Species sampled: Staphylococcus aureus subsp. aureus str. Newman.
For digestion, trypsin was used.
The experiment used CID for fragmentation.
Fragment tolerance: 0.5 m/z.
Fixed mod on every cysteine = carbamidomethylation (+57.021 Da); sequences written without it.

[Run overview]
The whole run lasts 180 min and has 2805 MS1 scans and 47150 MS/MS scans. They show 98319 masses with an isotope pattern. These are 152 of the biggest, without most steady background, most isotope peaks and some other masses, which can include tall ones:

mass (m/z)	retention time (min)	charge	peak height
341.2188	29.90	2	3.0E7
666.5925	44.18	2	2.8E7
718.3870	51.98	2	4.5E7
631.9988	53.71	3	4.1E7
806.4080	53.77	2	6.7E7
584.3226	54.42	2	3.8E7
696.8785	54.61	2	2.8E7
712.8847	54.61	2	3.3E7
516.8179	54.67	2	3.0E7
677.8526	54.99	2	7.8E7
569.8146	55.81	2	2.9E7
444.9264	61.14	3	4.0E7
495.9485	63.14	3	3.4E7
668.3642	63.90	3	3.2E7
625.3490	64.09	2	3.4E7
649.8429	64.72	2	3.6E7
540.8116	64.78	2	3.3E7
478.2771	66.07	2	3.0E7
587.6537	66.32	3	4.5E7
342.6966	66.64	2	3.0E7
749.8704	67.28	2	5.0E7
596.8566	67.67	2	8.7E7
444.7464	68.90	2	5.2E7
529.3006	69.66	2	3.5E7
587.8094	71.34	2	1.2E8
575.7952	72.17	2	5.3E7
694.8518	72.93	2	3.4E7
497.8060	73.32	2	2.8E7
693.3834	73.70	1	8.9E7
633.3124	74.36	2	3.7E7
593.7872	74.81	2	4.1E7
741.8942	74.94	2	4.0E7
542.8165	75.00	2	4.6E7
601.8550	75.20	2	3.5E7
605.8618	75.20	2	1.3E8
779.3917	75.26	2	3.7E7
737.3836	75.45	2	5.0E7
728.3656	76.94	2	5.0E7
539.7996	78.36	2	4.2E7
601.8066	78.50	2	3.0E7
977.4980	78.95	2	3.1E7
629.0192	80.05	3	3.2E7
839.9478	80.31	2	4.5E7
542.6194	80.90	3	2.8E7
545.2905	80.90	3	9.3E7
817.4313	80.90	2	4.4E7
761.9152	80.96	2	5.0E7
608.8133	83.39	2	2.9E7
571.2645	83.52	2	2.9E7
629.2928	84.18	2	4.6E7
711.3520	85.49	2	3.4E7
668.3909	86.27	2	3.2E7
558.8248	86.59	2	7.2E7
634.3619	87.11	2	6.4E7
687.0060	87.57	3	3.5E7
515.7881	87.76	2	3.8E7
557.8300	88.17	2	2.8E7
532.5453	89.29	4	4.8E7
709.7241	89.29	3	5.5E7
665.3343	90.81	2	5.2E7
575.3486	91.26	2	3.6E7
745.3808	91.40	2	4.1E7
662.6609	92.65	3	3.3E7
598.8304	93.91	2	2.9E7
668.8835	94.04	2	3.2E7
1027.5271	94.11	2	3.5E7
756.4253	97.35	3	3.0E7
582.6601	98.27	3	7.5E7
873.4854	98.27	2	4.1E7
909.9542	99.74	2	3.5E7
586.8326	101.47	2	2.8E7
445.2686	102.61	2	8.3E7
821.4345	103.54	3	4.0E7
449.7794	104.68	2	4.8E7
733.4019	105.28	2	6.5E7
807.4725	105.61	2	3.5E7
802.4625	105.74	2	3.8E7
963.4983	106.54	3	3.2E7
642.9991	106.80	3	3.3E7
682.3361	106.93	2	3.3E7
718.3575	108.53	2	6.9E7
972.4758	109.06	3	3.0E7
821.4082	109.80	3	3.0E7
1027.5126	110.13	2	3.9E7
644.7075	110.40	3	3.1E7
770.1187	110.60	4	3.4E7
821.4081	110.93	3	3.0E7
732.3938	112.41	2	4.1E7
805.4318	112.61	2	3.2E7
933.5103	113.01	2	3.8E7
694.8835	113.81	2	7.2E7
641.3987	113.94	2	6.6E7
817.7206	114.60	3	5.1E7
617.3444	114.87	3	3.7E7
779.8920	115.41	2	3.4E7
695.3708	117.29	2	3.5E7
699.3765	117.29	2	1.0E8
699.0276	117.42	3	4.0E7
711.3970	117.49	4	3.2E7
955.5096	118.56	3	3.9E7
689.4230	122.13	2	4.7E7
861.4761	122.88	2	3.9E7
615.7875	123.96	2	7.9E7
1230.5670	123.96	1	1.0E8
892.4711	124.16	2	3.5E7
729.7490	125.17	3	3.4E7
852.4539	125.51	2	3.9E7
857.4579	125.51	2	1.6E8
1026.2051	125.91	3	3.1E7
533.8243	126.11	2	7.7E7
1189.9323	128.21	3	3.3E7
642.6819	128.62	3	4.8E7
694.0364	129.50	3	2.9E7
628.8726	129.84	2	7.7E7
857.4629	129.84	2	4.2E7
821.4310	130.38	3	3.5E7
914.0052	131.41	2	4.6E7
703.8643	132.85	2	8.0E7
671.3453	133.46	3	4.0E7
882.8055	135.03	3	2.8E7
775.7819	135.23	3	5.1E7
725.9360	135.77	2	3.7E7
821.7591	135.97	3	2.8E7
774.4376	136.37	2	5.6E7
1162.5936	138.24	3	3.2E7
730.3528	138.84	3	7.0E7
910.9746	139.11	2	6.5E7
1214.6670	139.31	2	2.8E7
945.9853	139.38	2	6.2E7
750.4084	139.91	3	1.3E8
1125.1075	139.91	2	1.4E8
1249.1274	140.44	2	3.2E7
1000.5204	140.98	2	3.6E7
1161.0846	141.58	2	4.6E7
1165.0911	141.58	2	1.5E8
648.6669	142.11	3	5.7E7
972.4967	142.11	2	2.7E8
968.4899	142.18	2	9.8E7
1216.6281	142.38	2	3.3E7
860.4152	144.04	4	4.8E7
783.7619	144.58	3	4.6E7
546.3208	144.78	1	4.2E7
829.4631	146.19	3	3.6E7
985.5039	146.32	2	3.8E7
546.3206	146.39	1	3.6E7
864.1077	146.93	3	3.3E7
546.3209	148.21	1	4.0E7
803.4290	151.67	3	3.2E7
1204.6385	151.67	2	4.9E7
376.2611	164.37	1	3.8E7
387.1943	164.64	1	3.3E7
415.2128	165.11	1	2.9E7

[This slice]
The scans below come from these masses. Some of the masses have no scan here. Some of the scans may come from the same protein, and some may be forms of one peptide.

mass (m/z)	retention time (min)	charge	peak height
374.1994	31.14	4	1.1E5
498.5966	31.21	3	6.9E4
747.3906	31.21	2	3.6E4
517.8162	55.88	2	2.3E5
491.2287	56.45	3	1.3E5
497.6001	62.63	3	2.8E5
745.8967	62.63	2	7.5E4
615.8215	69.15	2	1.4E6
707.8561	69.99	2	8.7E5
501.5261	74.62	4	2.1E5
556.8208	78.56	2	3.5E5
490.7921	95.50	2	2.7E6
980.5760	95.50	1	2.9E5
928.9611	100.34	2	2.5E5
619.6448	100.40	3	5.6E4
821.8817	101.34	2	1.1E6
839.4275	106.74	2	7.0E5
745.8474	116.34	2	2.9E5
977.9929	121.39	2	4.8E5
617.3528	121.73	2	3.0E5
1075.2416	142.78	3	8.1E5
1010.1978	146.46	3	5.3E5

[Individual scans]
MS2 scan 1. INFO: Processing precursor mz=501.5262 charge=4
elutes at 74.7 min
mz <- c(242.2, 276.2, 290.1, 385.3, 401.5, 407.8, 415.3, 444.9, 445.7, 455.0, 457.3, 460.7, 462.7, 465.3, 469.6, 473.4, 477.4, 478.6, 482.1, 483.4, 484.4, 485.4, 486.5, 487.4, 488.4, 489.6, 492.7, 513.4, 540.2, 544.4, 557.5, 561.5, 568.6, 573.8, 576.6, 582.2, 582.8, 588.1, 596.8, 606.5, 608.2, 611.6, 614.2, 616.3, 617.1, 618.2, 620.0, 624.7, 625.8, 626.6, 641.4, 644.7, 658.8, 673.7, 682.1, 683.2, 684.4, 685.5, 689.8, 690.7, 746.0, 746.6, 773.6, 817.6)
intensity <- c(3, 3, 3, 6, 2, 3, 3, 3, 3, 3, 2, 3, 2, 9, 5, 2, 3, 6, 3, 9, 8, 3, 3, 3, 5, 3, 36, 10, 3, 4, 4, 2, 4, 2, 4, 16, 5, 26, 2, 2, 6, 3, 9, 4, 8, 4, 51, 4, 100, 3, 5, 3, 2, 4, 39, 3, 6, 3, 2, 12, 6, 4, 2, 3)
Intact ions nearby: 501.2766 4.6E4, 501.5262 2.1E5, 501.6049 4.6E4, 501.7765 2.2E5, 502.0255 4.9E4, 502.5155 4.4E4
Top hit: GAILEDK(+8.01)YHTLIQQTEK(+8.01)
Certainty: strong, 95%
Marked peaks: 242.2 -> b3; 385.3 -> y3; 513.4 -> y4; 588.1 -> y14 3+; 620.0 -> y15-H2O 3+; 625.8 -> b11 2+ or y15 3+; 641.4 -> y5; 682.1 -> b12 2+

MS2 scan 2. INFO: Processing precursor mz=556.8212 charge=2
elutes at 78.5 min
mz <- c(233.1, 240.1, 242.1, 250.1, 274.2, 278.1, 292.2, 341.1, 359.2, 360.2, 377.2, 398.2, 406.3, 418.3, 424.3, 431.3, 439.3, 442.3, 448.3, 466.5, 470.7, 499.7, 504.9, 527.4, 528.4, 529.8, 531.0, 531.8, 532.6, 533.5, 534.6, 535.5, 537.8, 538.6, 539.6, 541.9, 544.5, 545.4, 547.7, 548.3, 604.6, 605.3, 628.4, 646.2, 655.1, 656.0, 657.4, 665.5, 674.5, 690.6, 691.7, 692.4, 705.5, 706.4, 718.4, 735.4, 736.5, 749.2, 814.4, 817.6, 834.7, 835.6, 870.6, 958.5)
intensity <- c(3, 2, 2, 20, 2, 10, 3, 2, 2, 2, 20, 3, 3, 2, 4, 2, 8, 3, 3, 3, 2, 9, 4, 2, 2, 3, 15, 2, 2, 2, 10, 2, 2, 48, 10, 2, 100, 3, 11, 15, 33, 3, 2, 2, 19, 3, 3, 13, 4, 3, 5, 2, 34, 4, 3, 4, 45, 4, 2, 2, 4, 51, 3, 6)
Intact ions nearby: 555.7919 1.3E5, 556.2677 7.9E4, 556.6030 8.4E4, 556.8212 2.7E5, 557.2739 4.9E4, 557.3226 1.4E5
Top hit: NYVALLFHK(+8.01)
Certainty: very strong, 99%
Marked peaks: 250.1 -> a2; 274.2 -> y2-H2O; 278.1 -> b2; 292.2 -> y2; 359.2 -> b3-H2O; 360.2 -> b3-NH3; 377.2 -> b3; 418.3 -> y7 2+; 431.3 -> b4-NH3; 439.3 -> y3; 448.3 -> b4; 499.7 -> y8 2+; 547.7 -> precursor-H2O 2+; 657.4 -> b6-NH3; 665.5 -> y5; 674.5 -> b6; 718.4 -> y6-H2O; 736.5 -> y6; 835.6 -> y7; 958.5 -> b8

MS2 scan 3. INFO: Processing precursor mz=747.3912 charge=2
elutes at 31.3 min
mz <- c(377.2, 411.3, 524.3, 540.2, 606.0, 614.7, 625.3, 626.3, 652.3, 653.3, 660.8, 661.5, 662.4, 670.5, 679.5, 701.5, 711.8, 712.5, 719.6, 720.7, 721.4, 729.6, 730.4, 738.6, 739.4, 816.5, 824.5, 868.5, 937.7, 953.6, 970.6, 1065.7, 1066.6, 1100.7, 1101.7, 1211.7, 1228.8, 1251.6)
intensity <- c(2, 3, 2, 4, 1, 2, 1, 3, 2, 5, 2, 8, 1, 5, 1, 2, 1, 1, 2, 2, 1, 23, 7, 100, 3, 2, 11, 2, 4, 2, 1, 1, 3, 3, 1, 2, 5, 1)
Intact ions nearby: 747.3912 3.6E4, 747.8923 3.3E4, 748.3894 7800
Top hit: QHQYIYHIGQAK(+8.01)
Certainty: very strong, 99%
Marked peaks: 411.3 -> y4; 524.3 -> y5; 540.2 -> b4-NH3; 653.3 -> b5-NH3; 661.5 -> y6; 662.4 -> y6 13C; 670.5 -> b5; 738.6 -> precursor-H2O 2+; 816.5 -> b6-NH3; 824.5 -> y7; 937.7 -> y8; 953.6 -> b7-NH3; 970.6 -> b7; 1066.6 -> b8-NH3; 1100.7 -> y9; 1101.7 -> y9 13C; 1228.8 -> y10

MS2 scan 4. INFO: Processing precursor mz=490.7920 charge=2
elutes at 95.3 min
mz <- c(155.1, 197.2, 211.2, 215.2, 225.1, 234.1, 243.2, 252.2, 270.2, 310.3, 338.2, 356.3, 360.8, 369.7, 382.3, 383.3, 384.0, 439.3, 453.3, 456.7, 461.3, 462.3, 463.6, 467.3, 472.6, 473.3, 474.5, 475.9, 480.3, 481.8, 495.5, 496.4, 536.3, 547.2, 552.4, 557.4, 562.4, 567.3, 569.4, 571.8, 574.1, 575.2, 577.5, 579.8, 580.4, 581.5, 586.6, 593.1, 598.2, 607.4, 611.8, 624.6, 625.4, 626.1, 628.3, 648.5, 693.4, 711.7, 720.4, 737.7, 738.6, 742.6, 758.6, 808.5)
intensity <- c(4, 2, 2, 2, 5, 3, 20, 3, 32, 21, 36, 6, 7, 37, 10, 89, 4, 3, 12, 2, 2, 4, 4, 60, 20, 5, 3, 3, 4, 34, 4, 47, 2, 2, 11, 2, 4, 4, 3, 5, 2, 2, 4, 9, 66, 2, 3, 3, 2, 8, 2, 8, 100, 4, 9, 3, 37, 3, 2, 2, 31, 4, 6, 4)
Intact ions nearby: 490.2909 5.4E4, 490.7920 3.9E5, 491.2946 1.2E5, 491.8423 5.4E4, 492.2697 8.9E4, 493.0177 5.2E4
Top hit: ELIEILDK(+8.01)
Certainty: very strong, 99%
Marked peaks: 155.1 -> y1; 215.2 -> a2; 243.2 -> b2; 252.2 -> y2-H2O; 270.2 -> y2; 356.3 -> b3; 369.7 -> y6 2+; 383.3 -> y3; 481.8 -> precursor-H2O 2+; 496.4 -> y4; 580.4 -> b5-H2O; 581.5 -> b5-H2O 13C; 607.4 -> y5-H2O; 625.4 -> y5; 693.4 -> b6-H2O; 720.4 -> y6-H2O; 738.6 -> y6; 808.5 -> b7-H2O

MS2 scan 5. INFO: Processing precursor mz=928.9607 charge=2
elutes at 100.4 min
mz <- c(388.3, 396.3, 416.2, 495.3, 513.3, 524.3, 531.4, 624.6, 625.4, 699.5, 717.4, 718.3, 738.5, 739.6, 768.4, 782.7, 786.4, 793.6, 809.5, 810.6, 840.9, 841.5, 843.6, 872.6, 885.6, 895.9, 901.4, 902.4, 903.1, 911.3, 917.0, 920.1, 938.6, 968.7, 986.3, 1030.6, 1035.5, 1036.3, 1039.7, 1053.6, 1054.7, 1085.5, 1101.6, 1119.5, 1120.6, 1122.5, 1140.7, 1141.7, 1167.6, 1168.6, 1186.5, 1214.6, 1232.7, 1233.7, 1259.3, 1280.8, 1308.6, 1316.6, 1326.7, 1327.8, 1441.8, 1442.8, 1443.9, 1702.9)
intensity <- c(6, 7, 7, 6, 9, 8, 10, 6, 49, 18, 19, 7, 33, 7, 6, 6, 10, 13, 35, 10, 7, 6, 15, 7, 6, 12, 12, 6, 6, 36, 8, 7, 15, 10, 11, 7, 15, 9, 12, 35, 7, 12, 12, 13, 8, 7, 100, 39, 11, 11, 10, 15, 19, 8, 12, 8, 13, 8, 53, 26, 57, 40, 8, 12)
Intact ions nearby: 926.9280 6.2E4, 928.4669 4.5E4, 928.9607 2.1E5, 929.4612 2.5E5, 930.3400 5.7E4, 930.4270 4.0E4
Top hit: TGSGIDWSDEALTQQIK(+8.01)
Certainty: very strong, 99%
Marked peaks: 388.3 -> a5; 396.3 -> y3; 416.2 -> b5; 513.3 -> b6-H2O; 524.3 -> y4; 531.4 -> b6; 625.4 -> y5; 699.5 -> b7-H2O; 717.4 -> b7; 718.3 -> b7 13C; 738.5 -> y6; 739.6 -> y6 13C; 786.4 -> b8-H2O; 809.5 -> y7; 810.6 -> y7 13C; 901.4 -> b9-H2O; 902.4 -> b9-H2O 13C; 920.1 -> precursor-H2O 2+; 938.6 -> y8; 1030.6 -> b10-H2O; 1035.5 -> y9-H2O; 1053.6 -> y9; 1054.7 -> y9 13C; 1119.5 -> b11; 1120.6 -> b11 13C; 1140.7 -> y10; 1141.7 -> y10 13C; 1214.6 -> b12-H2O; 1232.7 -> b12; 1233.7 -> b12 13C; 1316.6 -> b13-NH3; 1326.7 -> y11; 1327.8 -> y11 13C; 1441.8 -> y12; 1442.8 -> y12 13C; 1702.9 -> b16

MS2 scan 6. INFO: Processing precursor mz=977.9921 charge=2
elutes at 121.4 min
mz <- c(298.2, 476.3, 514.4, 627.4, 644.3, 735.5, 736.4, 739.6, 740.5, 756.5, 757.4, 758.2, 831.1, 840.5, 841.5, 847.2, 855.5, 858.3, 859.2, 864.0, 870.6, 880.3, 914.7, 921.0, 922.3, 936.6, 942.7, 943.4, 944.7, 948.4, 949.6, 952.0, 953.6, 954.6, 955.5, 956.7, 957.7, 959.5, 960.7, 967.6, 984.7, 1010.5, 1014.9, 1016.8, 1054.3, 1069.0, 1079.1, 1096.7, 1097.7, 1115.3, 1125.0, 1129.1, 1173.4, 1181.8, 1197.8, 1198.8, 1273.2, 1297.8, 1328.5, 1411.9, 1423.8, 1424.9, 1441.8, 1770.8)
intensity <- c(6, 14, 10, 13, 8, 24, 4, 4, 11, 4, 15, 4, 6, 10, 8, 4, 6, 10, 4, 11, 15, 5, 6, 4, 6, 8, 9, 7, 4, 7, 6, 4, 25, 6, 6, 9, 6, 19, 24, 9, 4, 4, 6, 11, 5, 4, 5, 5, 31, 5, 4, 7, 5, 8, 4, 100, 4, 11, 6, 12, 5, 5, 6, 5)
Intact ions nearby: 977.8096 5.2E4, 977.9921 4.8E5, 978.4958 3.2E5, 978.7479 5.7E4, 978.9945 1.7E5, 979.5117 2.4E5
Top hit: IDWENVTINNEITDIR(+10.01)
Certainty: very strong, 99%
Marked peaks: 298.2 -> y2; 514.4 -> y4; 627.4 -> y5; 740.5 -> b6-NH3; 756.5 -> y6; 757.4 -> b6; 758.2 -> b6 13C; 840.5 -> b7-H2O; 858.3 -> b7; 859.2 -> b7 13C; 864.0 -> y14 2+; 870.6 -> y7; 953.6 -> b8-H2O; 967.6 -> y8-NH3; 984.7 -> y8; 1097.7 -> y9; 1198.8 -> y10; 1297.8 -> y11; 1411.9 -> y12; 1423.8 -> b12-H2O; 1424.9 -> b12-NH3; 1441.8 -> b12

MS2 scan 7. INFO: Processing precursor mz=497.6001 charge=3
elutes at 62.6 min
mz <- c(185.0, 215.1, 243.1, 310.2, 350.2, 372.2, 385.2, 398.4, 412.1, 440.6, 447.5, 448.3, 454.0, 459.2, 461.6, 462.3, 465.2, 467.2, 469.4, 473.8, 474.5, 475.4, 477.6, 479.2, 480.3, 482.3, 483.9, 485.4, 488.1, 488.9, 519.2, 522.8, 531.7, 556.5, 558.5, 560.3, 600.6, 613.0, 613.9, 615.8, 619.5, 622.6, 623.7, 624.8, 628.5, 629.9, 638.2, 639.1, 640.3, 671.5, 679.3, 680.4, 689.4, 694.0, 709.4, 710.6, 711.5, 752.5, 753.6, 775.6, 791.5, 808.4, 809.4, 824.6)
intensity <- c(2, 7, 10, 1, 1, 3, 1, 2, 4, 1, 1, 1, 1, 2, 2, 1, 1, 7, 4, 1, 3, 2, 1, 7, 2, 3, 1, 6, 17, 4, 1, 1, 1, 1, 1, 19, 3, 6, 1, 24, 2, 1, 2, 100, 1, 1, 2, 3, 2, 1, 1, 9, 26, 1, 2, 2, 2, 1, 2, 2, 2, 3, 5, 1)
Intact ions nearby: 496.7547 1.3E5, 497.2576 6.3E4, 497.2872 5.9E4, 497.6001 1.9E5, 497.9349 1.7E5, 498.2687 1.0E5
Top hit: IEEGESQVHALLR(+10.01)
Certainty: very strong, 99%
Marked peaks: 185.0 -> y1; 243.1 -> b2; 372.2 -> b3; 467.2 -> y8 2+; 482.3 -> y4; 560.3 -> y10 2+; 615.8 -> y11-H2O 2+; 624.8 -> y11 2+; 680.4 -> y12-H2O 2+; 689.4 -> y12 2+

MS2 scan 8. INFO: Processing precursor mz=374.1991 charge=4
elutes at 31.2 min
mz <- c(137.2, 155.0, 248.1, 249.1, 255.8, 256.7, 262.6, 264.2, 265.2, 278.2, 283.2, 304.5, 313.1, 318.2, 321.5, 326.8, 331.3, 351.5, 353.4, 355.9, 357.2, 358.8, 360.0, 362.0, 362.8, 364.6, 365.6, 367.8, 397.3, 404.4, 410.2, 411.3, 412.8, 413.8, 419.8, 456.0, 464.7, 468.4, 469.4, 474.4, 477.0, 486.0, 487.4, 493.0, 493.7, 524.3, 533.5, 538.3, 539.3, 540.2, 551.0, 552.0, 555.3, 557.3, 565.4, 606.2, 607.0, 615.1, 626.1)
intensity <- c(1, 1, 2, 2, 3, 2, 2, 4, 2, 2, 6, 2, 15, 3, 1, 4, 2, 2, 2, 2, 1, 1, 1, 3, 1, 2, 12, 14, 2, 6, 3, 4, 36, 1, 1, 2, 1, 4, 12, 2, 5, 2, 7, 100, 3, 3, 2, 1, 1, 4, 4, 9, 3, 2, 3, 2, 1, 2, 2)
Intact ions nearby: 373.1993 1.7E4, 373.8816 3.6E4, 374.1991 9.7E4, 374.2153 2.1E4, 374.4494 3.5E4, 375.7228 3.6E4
Top hit: QHQYIYHIGQAK(+8.01)
Certainty: very strong, 98%
Marked peaks: 249.1 -> b2-NH3; 313.1 -> y8 3+; 367.8 -> y9 3+; 411.3 -> y4; 412.8 -> y7 2+; 469.4 -> y8 2+; 524.3 -> y5; 540.2 -> b4-NH3; 551.0 -> y9 2+

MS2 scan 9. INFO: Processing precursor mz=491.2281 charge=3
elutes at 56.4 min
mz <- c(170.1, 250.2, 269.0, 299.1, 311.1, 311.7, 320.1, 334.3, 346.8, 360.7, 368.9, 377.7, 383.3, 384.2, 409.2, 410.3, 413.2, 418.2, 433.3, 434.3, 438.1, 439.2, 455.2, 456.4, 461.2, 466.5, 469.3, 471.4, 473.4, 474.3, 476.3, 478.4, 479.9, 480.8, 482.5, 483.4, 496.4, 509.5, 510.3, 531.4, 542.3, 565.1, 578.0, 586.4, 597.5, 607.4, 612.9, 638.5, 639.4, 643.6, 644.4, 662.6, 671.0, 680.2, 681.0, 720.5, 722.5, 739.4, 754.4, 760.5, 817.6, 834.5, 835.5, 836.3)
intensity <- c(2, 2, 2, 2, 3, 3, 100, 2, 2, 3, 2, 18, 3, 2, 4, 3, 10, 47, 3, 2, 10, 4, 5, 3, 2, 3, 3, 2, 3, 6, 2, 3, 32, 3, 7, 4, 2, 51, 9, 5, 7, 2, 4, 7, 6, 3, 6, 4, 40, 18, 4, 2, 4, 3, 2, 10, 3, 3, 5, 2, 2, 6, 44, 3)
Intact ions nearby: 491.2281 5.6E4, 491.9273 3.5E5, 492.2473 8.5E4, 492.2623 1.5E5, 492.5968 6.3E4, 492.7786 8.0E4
Top hit: WMHPCYTLNNK(+8.01)
Certainty: very strong, 99%
Marked peaks: 383.3 -> y3; 438.1 -> b6 2+; 455.2 -> b3; 479.9 -> b7-H2O 2+; 496.4 -> y4; 509.5 -> y8 2+; 597.5 -> y5; 643.6 -> y10 2+; 760.5 -> y6

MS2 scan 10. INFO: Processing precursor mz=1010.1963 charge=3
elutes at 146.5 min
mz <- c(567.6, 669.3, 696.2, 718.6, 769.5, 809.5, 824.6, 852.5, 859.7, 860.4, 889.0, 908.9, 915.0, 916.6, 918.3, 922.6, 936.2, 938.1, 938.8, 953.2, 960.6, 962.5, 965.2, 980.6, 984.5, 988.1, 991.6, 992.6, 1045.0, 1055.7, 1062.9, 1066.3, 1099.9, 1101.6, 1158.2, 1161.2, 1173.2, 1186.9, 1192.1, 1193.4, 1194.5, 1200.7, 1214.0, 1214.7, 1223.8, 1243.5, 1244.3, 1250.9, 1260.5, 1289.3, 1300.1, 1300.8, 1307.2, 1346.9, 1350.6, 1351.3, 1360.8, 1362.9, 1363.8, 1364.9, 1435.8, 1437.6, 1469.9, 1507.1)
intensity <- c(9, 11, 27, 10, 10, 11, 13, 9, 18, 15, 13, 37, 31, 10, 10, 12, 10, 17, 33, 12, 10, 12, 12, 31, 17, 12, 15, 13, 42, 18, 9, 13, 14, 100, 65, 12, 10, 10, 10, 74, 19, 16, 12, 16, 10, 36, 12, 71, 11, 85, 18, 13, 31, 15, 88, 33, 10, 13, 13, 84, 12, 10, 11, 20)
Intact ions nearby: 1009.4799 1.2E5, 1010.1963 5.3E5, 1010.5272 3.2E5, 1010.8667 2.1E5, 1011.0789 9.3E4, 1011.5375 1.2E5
Top hit: EAGASLNALLEMYQGFFLAPHVVSQSLK(+8.01)
Certainty: very strong, 99%
Marked peaks: 669.3 -> y6; 769.5 -> y14 2+; 809.5 -> b9-H2O; 915.0 -> y16 2+; 980.6 -> y17 2+; 984.5 -> y9-H2O; 1045.0 -> y18 2+; 1055.7 -> y10-H2O; 1101.6 -> y19 2+; 1158.2 -> y20 2+; 1186.9 -> y11; 1193.4 -> y21 2+; 1200.7 -> b12; 1250.9 -> y22 2+; 1307.2 -> y23 2+; 1350.6 -> y24 2+; 1363.8 -> b13; 1437.6 -> b27 2+

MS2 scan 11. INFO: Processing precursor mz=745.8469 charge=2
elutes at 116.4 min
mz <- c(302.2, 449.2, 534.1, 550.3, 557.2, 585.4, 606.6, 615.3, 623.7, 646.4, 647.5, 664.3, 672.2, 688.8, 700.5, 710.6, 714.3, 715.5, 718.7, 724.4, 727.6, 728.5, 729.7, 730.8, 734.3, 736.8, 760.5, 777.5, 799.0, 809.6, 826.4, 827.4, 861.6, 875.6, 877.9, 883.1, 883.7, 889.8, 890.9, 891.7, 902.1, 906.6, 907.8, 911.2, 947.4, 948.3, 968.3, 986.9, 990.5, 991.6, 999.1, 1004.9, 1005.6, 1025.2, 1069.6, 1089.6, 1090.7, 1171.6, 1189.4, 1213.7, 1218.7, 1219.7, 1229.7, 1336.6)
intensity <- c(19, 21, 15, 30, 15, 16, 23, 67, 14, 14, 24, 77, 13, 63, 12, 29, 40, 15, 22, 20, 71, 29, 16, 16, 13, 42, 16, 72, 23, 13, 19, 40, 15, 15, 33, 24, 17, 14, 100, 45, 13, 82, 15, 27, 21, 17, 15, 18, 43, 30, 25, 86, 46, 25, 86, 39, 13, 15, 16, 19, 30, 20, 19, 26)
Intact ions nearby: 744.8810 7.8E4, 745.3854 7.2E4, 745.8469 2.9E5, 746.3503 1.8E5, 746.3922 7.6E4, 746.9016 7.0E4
Top hit: GGFCYELNTFFK(+8.01)
Certainty: very strong, 99%
Marked peaks: 302.2 -> y2; 449.2 -> y3; 550.3 -> y4; 557.2 -> a5; 585.4 -> b5; 615.3 -> y9 2+; 646.4 -> y5-H2O; 664.3 -> y5; 688.8 -> y10 2+; 714.3 -> b6; 736.8 -> precursor-H2O 2+; 777.5 -> y6; 827.4 -> b7; 906.6 -> y7; 1069.6 -> y8; 1171.6 -> b10-H2O; 1189.4 -> b10; 1229.7 -> y9; 1336.6 -> b11

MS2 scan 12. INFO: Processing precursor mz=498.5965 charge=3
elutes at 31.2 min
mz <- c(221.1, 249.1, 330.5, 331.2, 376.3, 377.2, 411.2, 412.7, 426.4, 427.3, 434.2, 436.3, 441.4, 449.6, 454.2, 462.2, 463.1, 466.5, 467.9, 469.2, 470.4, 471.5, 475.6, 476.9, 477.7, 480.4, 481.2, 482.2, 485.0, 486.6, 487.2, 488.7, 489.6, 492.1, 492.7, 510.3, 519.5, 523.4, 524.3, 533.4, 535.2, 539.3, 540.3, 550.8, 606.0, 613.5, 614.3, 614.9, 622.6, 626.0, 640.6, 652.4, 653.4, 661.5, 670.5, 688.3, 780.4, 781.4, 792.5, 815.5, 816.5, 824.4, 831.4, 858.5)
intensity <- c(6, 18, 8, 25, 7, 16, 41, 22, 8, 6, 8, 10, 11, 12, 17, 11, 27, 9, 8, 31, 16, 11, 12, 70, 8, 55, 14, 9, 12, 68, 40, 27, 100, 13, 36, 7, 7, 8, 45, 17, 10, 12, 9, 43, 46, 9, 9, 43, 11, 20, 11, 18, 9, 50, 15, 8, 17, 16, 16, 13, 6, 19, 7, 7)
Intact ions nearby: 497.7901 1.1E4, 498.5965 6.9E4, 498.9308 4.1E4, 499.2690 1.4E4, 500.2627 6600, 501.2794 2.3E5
Same neutral mass as scan 3, in a different charge state and at about the same time. Shared peaks include scan 3's y4, y5, y6 and y7.
Top hit: QHQYIYHIGQAK(+8.01)
Certainty: very strong, 99%
Marked peaks: 221.1 -> y6 3+; 249.1 -> b2-NH3; 331.2 -> y6 2+; 376.3 -> b3-H2O; 377.2 -> b3-NH3; 411.2 -> y4; 412.7 -> y7 2+; 469.2 -> y8 2+; 476.9 -> b7-H2O 2+; 492.7 -> precursor-H2O 3+; 524.3 -> y5; 533.4 -> b8-H2O 2+; 539.3 -> b4-H2O; 550.8 -> y9 2+; 614.9 -> y10 2+; 626.0 -> b10-H2O 2+; 652.4 -> b5-H2O; 653.4 -> b5-H2O 13C; 661.5 -> y6; 670.5 -> b11 2+ or b5; 824.4 -> y7

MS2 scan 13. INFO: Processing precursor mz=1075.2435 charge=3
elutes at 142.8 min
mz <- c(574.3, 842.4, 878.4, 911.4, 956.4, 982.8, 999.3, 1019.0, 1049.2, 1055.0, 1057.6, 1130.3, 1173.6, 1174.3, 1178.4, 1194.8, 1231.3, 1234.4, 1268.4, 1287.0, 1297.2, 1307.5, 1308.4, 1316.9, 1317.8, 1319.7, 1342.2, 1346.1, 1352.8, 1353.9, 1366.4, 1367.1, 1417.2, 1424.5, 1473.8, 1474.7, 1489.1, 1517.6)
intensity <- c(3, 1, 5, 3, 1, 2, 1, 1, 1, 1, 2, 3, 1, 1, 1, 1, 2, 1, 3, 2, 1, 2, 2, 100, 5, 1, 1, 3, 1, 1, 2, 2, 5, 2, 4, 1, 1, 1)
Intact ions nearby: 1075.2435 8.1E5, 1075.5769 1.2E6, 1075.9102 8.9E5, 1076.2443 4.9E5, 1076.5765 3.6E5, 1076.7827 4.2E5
Top hit: FMLTVPFENIDVQNSK(+8.01)PISINIDALFNK(+8.01)
Certainty: strong, 90%
Marked peaks: 574.3 -> b5-H2O; 878.4 -> y23 3+; 911.4 -> y24 3+; 1130.3 -> y20 2+; 1268.4 -> y22 2+; 1316.9 -> y23 2+; 1366.4 -> y24 2+; 1417.2 -> y25 2+; 1473.8 -> y26 2+

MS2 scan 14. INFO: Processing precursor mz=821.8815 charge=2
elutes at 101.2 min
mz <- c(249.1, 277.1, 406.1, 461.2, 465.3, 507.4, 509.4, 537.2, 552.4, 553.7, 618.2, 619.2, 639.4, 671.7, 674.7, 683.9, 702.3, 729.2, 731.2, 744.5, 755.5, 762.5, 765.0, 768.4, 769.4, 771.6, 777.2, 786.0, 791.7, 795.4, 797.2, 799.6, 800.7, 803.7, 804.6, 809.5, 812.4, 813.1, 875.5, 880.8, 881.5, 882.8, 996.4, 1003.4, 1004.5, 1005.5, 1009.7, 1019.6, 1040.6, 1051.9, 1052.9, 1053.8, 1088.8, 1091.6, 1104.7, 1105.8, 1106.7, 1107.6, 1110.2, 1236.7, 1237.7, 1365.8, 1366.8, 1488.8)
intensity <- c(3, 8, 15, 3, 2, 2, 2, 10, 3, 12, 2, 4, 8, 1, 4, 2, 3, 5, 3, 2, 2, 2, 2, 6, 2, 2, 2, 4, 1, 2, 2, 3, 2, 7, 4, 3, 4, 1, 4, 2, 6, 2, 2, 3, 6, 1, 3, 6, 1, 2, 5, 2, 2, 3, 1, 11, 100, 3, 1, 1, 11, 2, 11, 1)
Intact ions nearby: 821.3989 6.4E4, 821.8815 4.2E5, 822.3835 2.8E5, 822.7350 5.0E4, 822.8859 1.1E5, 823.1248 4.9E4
Top hit: FEEMPQLESSFYK(+8.01)
Certainty: very strong, 99%
Marked peaks: 249.1 -> a2; 277.1 -> b2; 406.1 -> b3; 465.3 -> y3; 509.4 -> a4; 537.2 -> b4; 552.4 -> y4; 553.7 -> y9 2+; 639.4 -> y5; 683.9 -> y11 2+; 768.4 -> y6; 769.4 -> y6 13C; 875.5 -> b7; 881.5 -> y7; 1004.5 -> b8; 1005.5 -> b8 13C; 1009.7 -> y8; 1091.6 -> b9; 1106.7 -> y9; 1107.6 -> y9 13C; 1237.7 -> y10; 1366.8 -> y11

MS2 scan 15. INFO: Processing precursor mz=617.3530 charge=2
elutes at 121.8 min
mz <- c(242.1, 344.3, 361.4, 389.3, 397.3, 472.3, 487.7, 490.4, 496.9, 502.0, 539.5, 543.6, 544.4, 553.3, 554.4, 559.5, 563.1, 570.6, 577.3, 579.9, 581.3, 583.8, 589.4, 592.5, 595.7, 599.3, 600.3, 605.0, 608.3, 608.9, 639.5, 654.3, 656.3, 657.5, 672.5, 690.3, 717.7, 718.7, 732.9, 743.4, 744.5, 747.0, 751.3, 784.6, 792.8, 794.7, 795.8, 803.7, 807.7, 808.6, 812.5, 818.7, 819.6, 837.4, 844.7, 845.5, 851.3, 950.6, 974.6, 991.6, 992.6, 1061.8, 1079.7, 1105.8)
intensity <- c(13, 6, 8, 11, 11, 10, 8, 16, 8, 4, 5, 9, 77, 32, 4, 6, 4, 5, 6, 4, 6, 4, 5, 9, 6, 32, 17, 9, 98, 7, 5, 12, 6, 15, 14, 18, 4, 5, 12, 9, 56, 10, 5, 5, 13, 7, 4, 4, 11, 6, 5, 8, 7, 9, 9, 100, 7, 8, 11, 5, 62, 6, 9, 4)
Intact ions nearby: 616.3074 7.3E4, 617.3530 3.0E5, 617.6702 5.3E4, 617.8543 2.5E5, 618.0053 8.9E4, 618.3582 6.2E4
Top hit: GALFTSLFLEK(+8.01)
Certainty: very strong, 99%
Marked peaks: 242.1 -> b3; 361.4 -> a4; 389.3 -> b4; 397.3 -> y3; 472.3 -> b5-H2O; 490.4 -> b5; 496.9 -> y8 2+; 544.4 -> y4; 553.3 -> y9 2+; 559.5 -> b6-H2O; 577.3 -> b6; 608.3 -> precursor-H2O 2+; 639.5 -> y5-H2O; 657.5 -> y5; 672.5 -> b7-H2O; 690.3 -> b7; 744.5 -> y6; 837.4 -> b8; 845.5 -> y7; 950.6 -> b9; 974.6 -> y8-H2O; 992.6 -> y8; 1061.8 -> b10-H2O; 1079.7 -> b10; 1105.8 -> y9

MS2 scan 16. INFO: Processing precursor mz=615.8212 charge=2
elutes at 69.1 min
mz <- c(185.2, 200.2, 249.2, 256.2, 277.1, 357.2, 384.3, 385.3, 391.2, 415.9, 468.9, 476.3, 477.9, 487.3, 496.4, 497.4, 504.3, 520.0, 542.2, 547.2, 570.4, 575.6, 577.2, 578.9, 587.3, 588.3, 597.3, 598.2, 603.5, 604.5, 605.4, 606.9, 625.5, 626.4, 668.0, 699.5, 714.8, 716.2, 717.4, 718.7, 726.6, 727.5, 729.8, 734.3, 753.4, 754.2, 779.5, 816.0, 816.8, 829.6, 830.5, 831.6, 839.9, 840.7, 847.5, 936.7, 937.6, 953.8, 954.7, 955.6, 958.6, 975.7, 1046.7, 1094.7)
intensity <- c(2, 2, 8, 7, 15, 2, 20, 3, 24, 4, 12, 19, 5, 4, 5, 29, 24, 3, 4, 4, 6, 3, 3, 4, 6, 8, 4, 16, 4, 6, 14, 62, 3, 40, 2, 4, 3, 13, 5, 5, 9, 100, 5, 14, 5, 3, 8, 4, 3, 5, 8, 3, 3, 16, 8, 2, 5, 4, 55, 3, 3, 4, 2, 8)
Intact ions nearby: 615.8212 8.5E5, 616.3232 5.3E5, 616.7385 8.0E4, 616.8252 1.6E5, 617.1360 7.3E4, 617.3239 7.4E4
Top hit: FENLTEIQAR(+10.01)
Certainty: very strong, 99%
Marked peaks: 185.2 -> y1; 249.2 -> a2; 256.2 -> y2; 277.1 -> b2; 384.3 -> y3; 385.3 -> y3 13C; 391.2 -> b3; 468.9 -> y8-H2O 2+; 476.3 -> a4; 477.9 -> y8 2+; 487.3 -> b4-NH3; 497.4 -> y4; 504.3 -> b4; 587.3 -> b5-H2O; 588.3 -> b5-NH3; 605.4 -> b5; 606.9 -> precursor-H2O 2+; 626.4 -> y5; 727.5 -> y6; 734.3 -> b6; 830.5 -> b7-NH3; 831.6 -> b7-NH3 13C; 840.7 -> y7; 847.5 -> b7; 936.7 -> y8-H2O; 937.6 -> y8-NH3; 954.7 -> y8; 955.6 -> y8 13C

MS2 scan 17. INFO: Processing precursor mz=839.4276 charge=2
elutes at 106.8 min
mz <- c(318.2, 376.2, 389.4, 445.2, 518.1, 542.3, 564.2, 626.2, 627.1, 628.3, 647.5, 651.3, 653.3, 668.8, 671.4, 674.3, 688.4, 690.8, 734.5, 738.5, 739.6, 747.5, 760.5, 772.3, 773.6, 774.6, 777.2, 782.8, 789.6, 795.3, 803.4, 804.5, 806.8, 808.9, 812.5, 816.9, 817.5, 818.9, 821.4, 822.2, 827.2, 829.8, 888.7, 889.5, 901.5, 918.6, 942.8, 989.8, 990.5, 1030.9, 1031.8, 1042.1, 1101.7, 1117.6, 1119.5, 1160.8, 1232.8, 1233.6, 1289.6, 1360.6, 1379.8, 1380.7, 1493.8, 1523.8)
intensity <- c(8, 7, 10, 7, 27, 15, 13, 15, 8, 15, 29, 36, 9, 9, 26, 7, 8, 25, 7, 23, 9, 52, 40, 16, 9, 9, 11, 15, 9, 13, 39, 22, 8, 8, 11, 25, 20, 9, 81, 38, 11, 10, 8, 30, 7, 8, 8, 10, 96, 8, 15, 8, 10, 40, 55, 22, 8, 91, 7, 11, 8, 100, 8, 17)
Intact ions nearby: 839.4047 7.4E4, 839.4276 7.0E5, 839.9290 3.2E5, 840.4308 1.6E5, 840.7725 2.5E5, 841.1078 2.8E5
Top hit: ALIFNETELEEAYK(+8.01)
Certainty: very strong, 99%
Marked peaks: 318.2 -> y2; 389.4 -> y3; 518.1 -> y4; 542.3 -> b5-NH3; 647.5 -> y5; 671.4 -> b6-NH3; 688.4 -> b6; 747.5 -> y12 2+; 760.5 -> y6; 772.3 -> b7-NH3; 789.6 -> b7; 889.5 -> y7; 901.5 -> b8-NH3; 918.6 -> b8; 990.5 -> y8; 1031.8 -> b9; 1101.7 -> y9-H2O; 1119.5 -> y9; 1160.8 -> b10; 1233.6 -> y10; 1289.6 -> b11; 1360.6 -> b12; 1380.7 -> y11; 1493.8 -> y12; 1523.8 -> b13

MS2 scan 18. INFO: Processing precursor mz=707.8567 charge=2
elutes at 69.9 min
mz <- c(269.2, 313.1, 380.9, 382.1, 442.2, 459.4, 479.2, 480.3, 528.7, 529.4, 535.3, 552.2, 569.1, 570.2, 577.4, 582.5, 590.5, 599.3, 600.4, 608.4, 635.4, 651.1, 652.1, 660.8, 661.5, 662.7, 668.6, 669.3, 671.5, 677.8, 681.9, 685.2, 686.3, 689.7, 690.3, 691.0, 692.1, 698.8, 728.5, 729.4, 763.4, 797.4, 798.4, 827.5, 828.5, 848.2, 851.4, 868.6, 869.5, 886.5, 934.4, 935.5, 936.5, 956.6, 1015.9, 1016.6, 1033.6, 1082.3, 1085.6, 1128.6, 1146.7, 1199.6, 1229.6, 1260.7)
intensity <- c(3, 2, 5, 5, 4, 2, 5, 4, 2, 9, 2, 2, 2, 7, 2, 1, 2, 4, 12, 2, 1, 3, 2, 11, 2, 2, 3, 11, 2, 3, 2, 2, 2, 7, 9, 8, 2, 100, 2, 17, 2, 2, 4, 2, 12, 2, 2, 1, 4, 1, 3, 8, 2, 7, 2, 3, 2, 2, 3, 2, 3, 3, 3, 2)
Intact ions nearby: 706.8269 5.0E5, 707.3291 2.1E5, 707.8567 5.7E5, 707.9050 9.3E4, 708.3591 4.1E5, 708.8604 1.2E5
Top hit: QSNEQVEAFLNK(+8.01)
Certainty: very strong, 99%
Marked peaks: 269.2 -> y2; 442.2 -> b4-NH3; 529.4 -> y4; 570.2 -> b5-NH3; 600.4 -> y5; 669.3 -> b6-NH3; 698.8 -> precursor-H2O 2+; 729.4 -> y6; 798.4 -> b7-NH3; 828.5 -> y7; 869.5 -> b8-NH3; 956.6 -> y8; 1033.6 -> b9; 1085.6 -> y9; 1128.6 -> b10-H2O; 1146.7 -> b10; 1199.6 -> y10

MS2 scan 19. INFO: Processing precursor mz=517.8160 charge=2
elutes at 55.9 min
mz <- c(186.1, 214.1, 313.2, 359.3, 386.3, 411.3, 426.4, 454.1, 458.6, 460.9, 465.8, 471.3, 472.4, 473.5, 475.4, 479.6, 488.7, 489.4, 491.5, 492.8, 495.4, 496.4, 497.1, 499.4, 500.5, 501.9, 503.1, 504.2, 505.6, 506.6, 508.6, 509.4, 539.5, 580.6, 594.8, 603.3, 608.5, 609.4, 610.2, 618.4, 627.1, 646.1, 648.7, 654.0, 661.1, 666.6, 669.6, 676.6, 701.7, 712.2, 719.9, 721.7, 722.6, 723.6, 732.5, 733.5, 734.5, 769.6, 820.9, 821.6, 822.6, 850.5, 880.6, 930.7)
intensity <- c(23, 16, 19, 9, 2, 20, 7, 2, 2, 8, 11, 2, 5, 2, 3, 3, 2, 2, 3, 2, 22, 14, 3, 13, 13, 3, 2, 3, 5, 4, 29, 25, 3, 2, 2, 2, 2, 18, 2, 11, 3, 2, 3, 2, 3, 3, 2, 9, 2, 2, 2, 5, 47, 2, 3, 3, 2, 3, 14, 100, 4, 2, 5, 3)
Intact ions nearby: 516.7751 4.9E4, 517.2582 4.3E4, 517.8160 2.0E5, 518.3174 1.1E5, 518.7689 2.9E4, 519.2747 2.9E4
Top hit: NVVLIHGFK(+8.01)
Certainty: very strong, 99%
Marked peaks: 186.1 -> a2; 313.2 -> b3; 359.3 -> y3; 411.3 -> y7 2+; 426.4 -> b4; 460.9 -> y8 2+; 496.4 -> y4; 539.5 -> b5; 609.4 -> y5; 610.2 -> y5 13C; 676.6 -> b6; 722.6 -> y6; 723.6 -> y6 13C; 821.6 -> y7; 822.6 -> y7 13C; 880.6 -> b8

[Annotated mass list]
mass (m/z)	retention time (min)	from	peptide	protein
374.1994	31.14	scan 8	QHQYIYHIGQAK(+8.01)	Uncharacterized protein (A0A0H3KAA6)
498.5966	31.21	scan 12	QHQYIYHIGQAK(+8.01)	Uncharacterized protein (A0A0H3KAA6)
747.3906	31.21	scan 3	QHQYIYHIGQAK(+8.01)	Uncharacterized protein (A0A0H3KAA6)
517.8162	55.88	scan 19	NVVLIHGFK(+8.01)	Uncharacterized protein (A0A0H3KAA6)
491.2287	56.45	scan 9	WMHPCYTLNNK(+8.01)	Uncharacterized protein (A0A0H3KAA6)
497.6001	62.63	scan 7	IEEGESQVHALLR(+10.01)	MutT domain containing protein (A0A0H3KEH0)
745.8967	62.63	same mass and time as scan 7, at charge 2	IEEGESQVHALLR(+10.01)	MutT domain containing protein (A0A0H3KEH0)
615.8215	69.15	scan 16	FENLTEIQAR(+10.01)	Uncharacterized protein (A0A0H3KAA6)
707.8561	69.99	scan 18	QSNEQVEAFLNK(+8.01)	Uncharacterized protein (A0A0H3KAA6)
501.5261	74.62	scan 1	GAILEDK(+8.01)YHTLIQQTEK(+8.01)	Uncharacterized protein (A0A0H3KAA6)
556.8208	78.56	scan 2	NYVALLFHK(+8.01)	Uncharacterized protein (A0A0H3KAA6)
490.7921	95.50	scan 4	ELIEILDK(+8.01)	accB
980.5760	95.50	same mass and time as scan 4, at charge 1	ELIEILDK(+8.01)	accB
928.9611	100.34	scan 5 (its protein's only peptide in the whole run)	TGSGIDWSDEALTQQIK(+8.01)	crtN (rests on one peptide)
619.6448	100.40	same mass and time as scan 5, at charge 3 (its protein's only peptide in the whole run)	TGSGIDWSDEALTQQIK(+8.01)	crtN (rests on one peptide)
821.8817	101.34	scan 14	FEEMPQLESSFYK(+8.01)	Uncharacterized protein (A0A0H3KAA6)
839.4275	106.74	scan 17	ALIFNETELEEAYK(+8.01)	Uncharacterized protein (A0A0H3KAA6)
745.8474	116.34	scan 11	GGFCYELNTFFK(+8.01)	N-acetyltransferase family protein (A0A0H3KAT2)
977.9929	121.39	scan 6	IDWENVTINNEITDIR(+10.01)	MutT domain containing protein (A0A0H3KEH0)
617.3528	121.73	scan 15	GALFTSLFLEK(+8.01)	Uncharacterized protein (A0A0H3K8C2)
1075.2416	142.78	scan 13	FMLTVPFENIDVQNSK(+8.01)PISINIDALFNK(+8.01)	N-acetyltransferase family protein (A0A0H3KAT2)
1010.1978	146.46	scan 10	EAGASLNALLEMYQGFFLAPHVVSQSLK(+8.01)	Uncharacterized protein (A0A0H3K8C2)

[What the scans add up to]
- Scans 1, 2, 3, 8, 9, 12, 14, 16, 17, 18 and 19: 9 peptides of Uncharacterized protein (NWMN_2348, A0A0H3KAA6). These scans cover residues 5-16, 29-88, 97-106, 145-157 and 163-174 of its 199 residues.
- Scans 6 and 7: 2 peptides of MutT domain containing protein (NWMN_0431, A0A0H3KEH0). These scans cover residues 36-48 and 92-107 of its 134 residues.
- Scans 10 and 15: 2 peptides of Uncharacterized protein (NWMN_1215, A0A0H3K8C2). These scans cover residues 260-298 of its 412 residues.
- Scans 11 and 13: 2 peptides of N-acetyltransferase family protein (NWMN_2596, A0A0H3KAT2). These scans cover residues 32-59 and 66-77 of its 264 residues.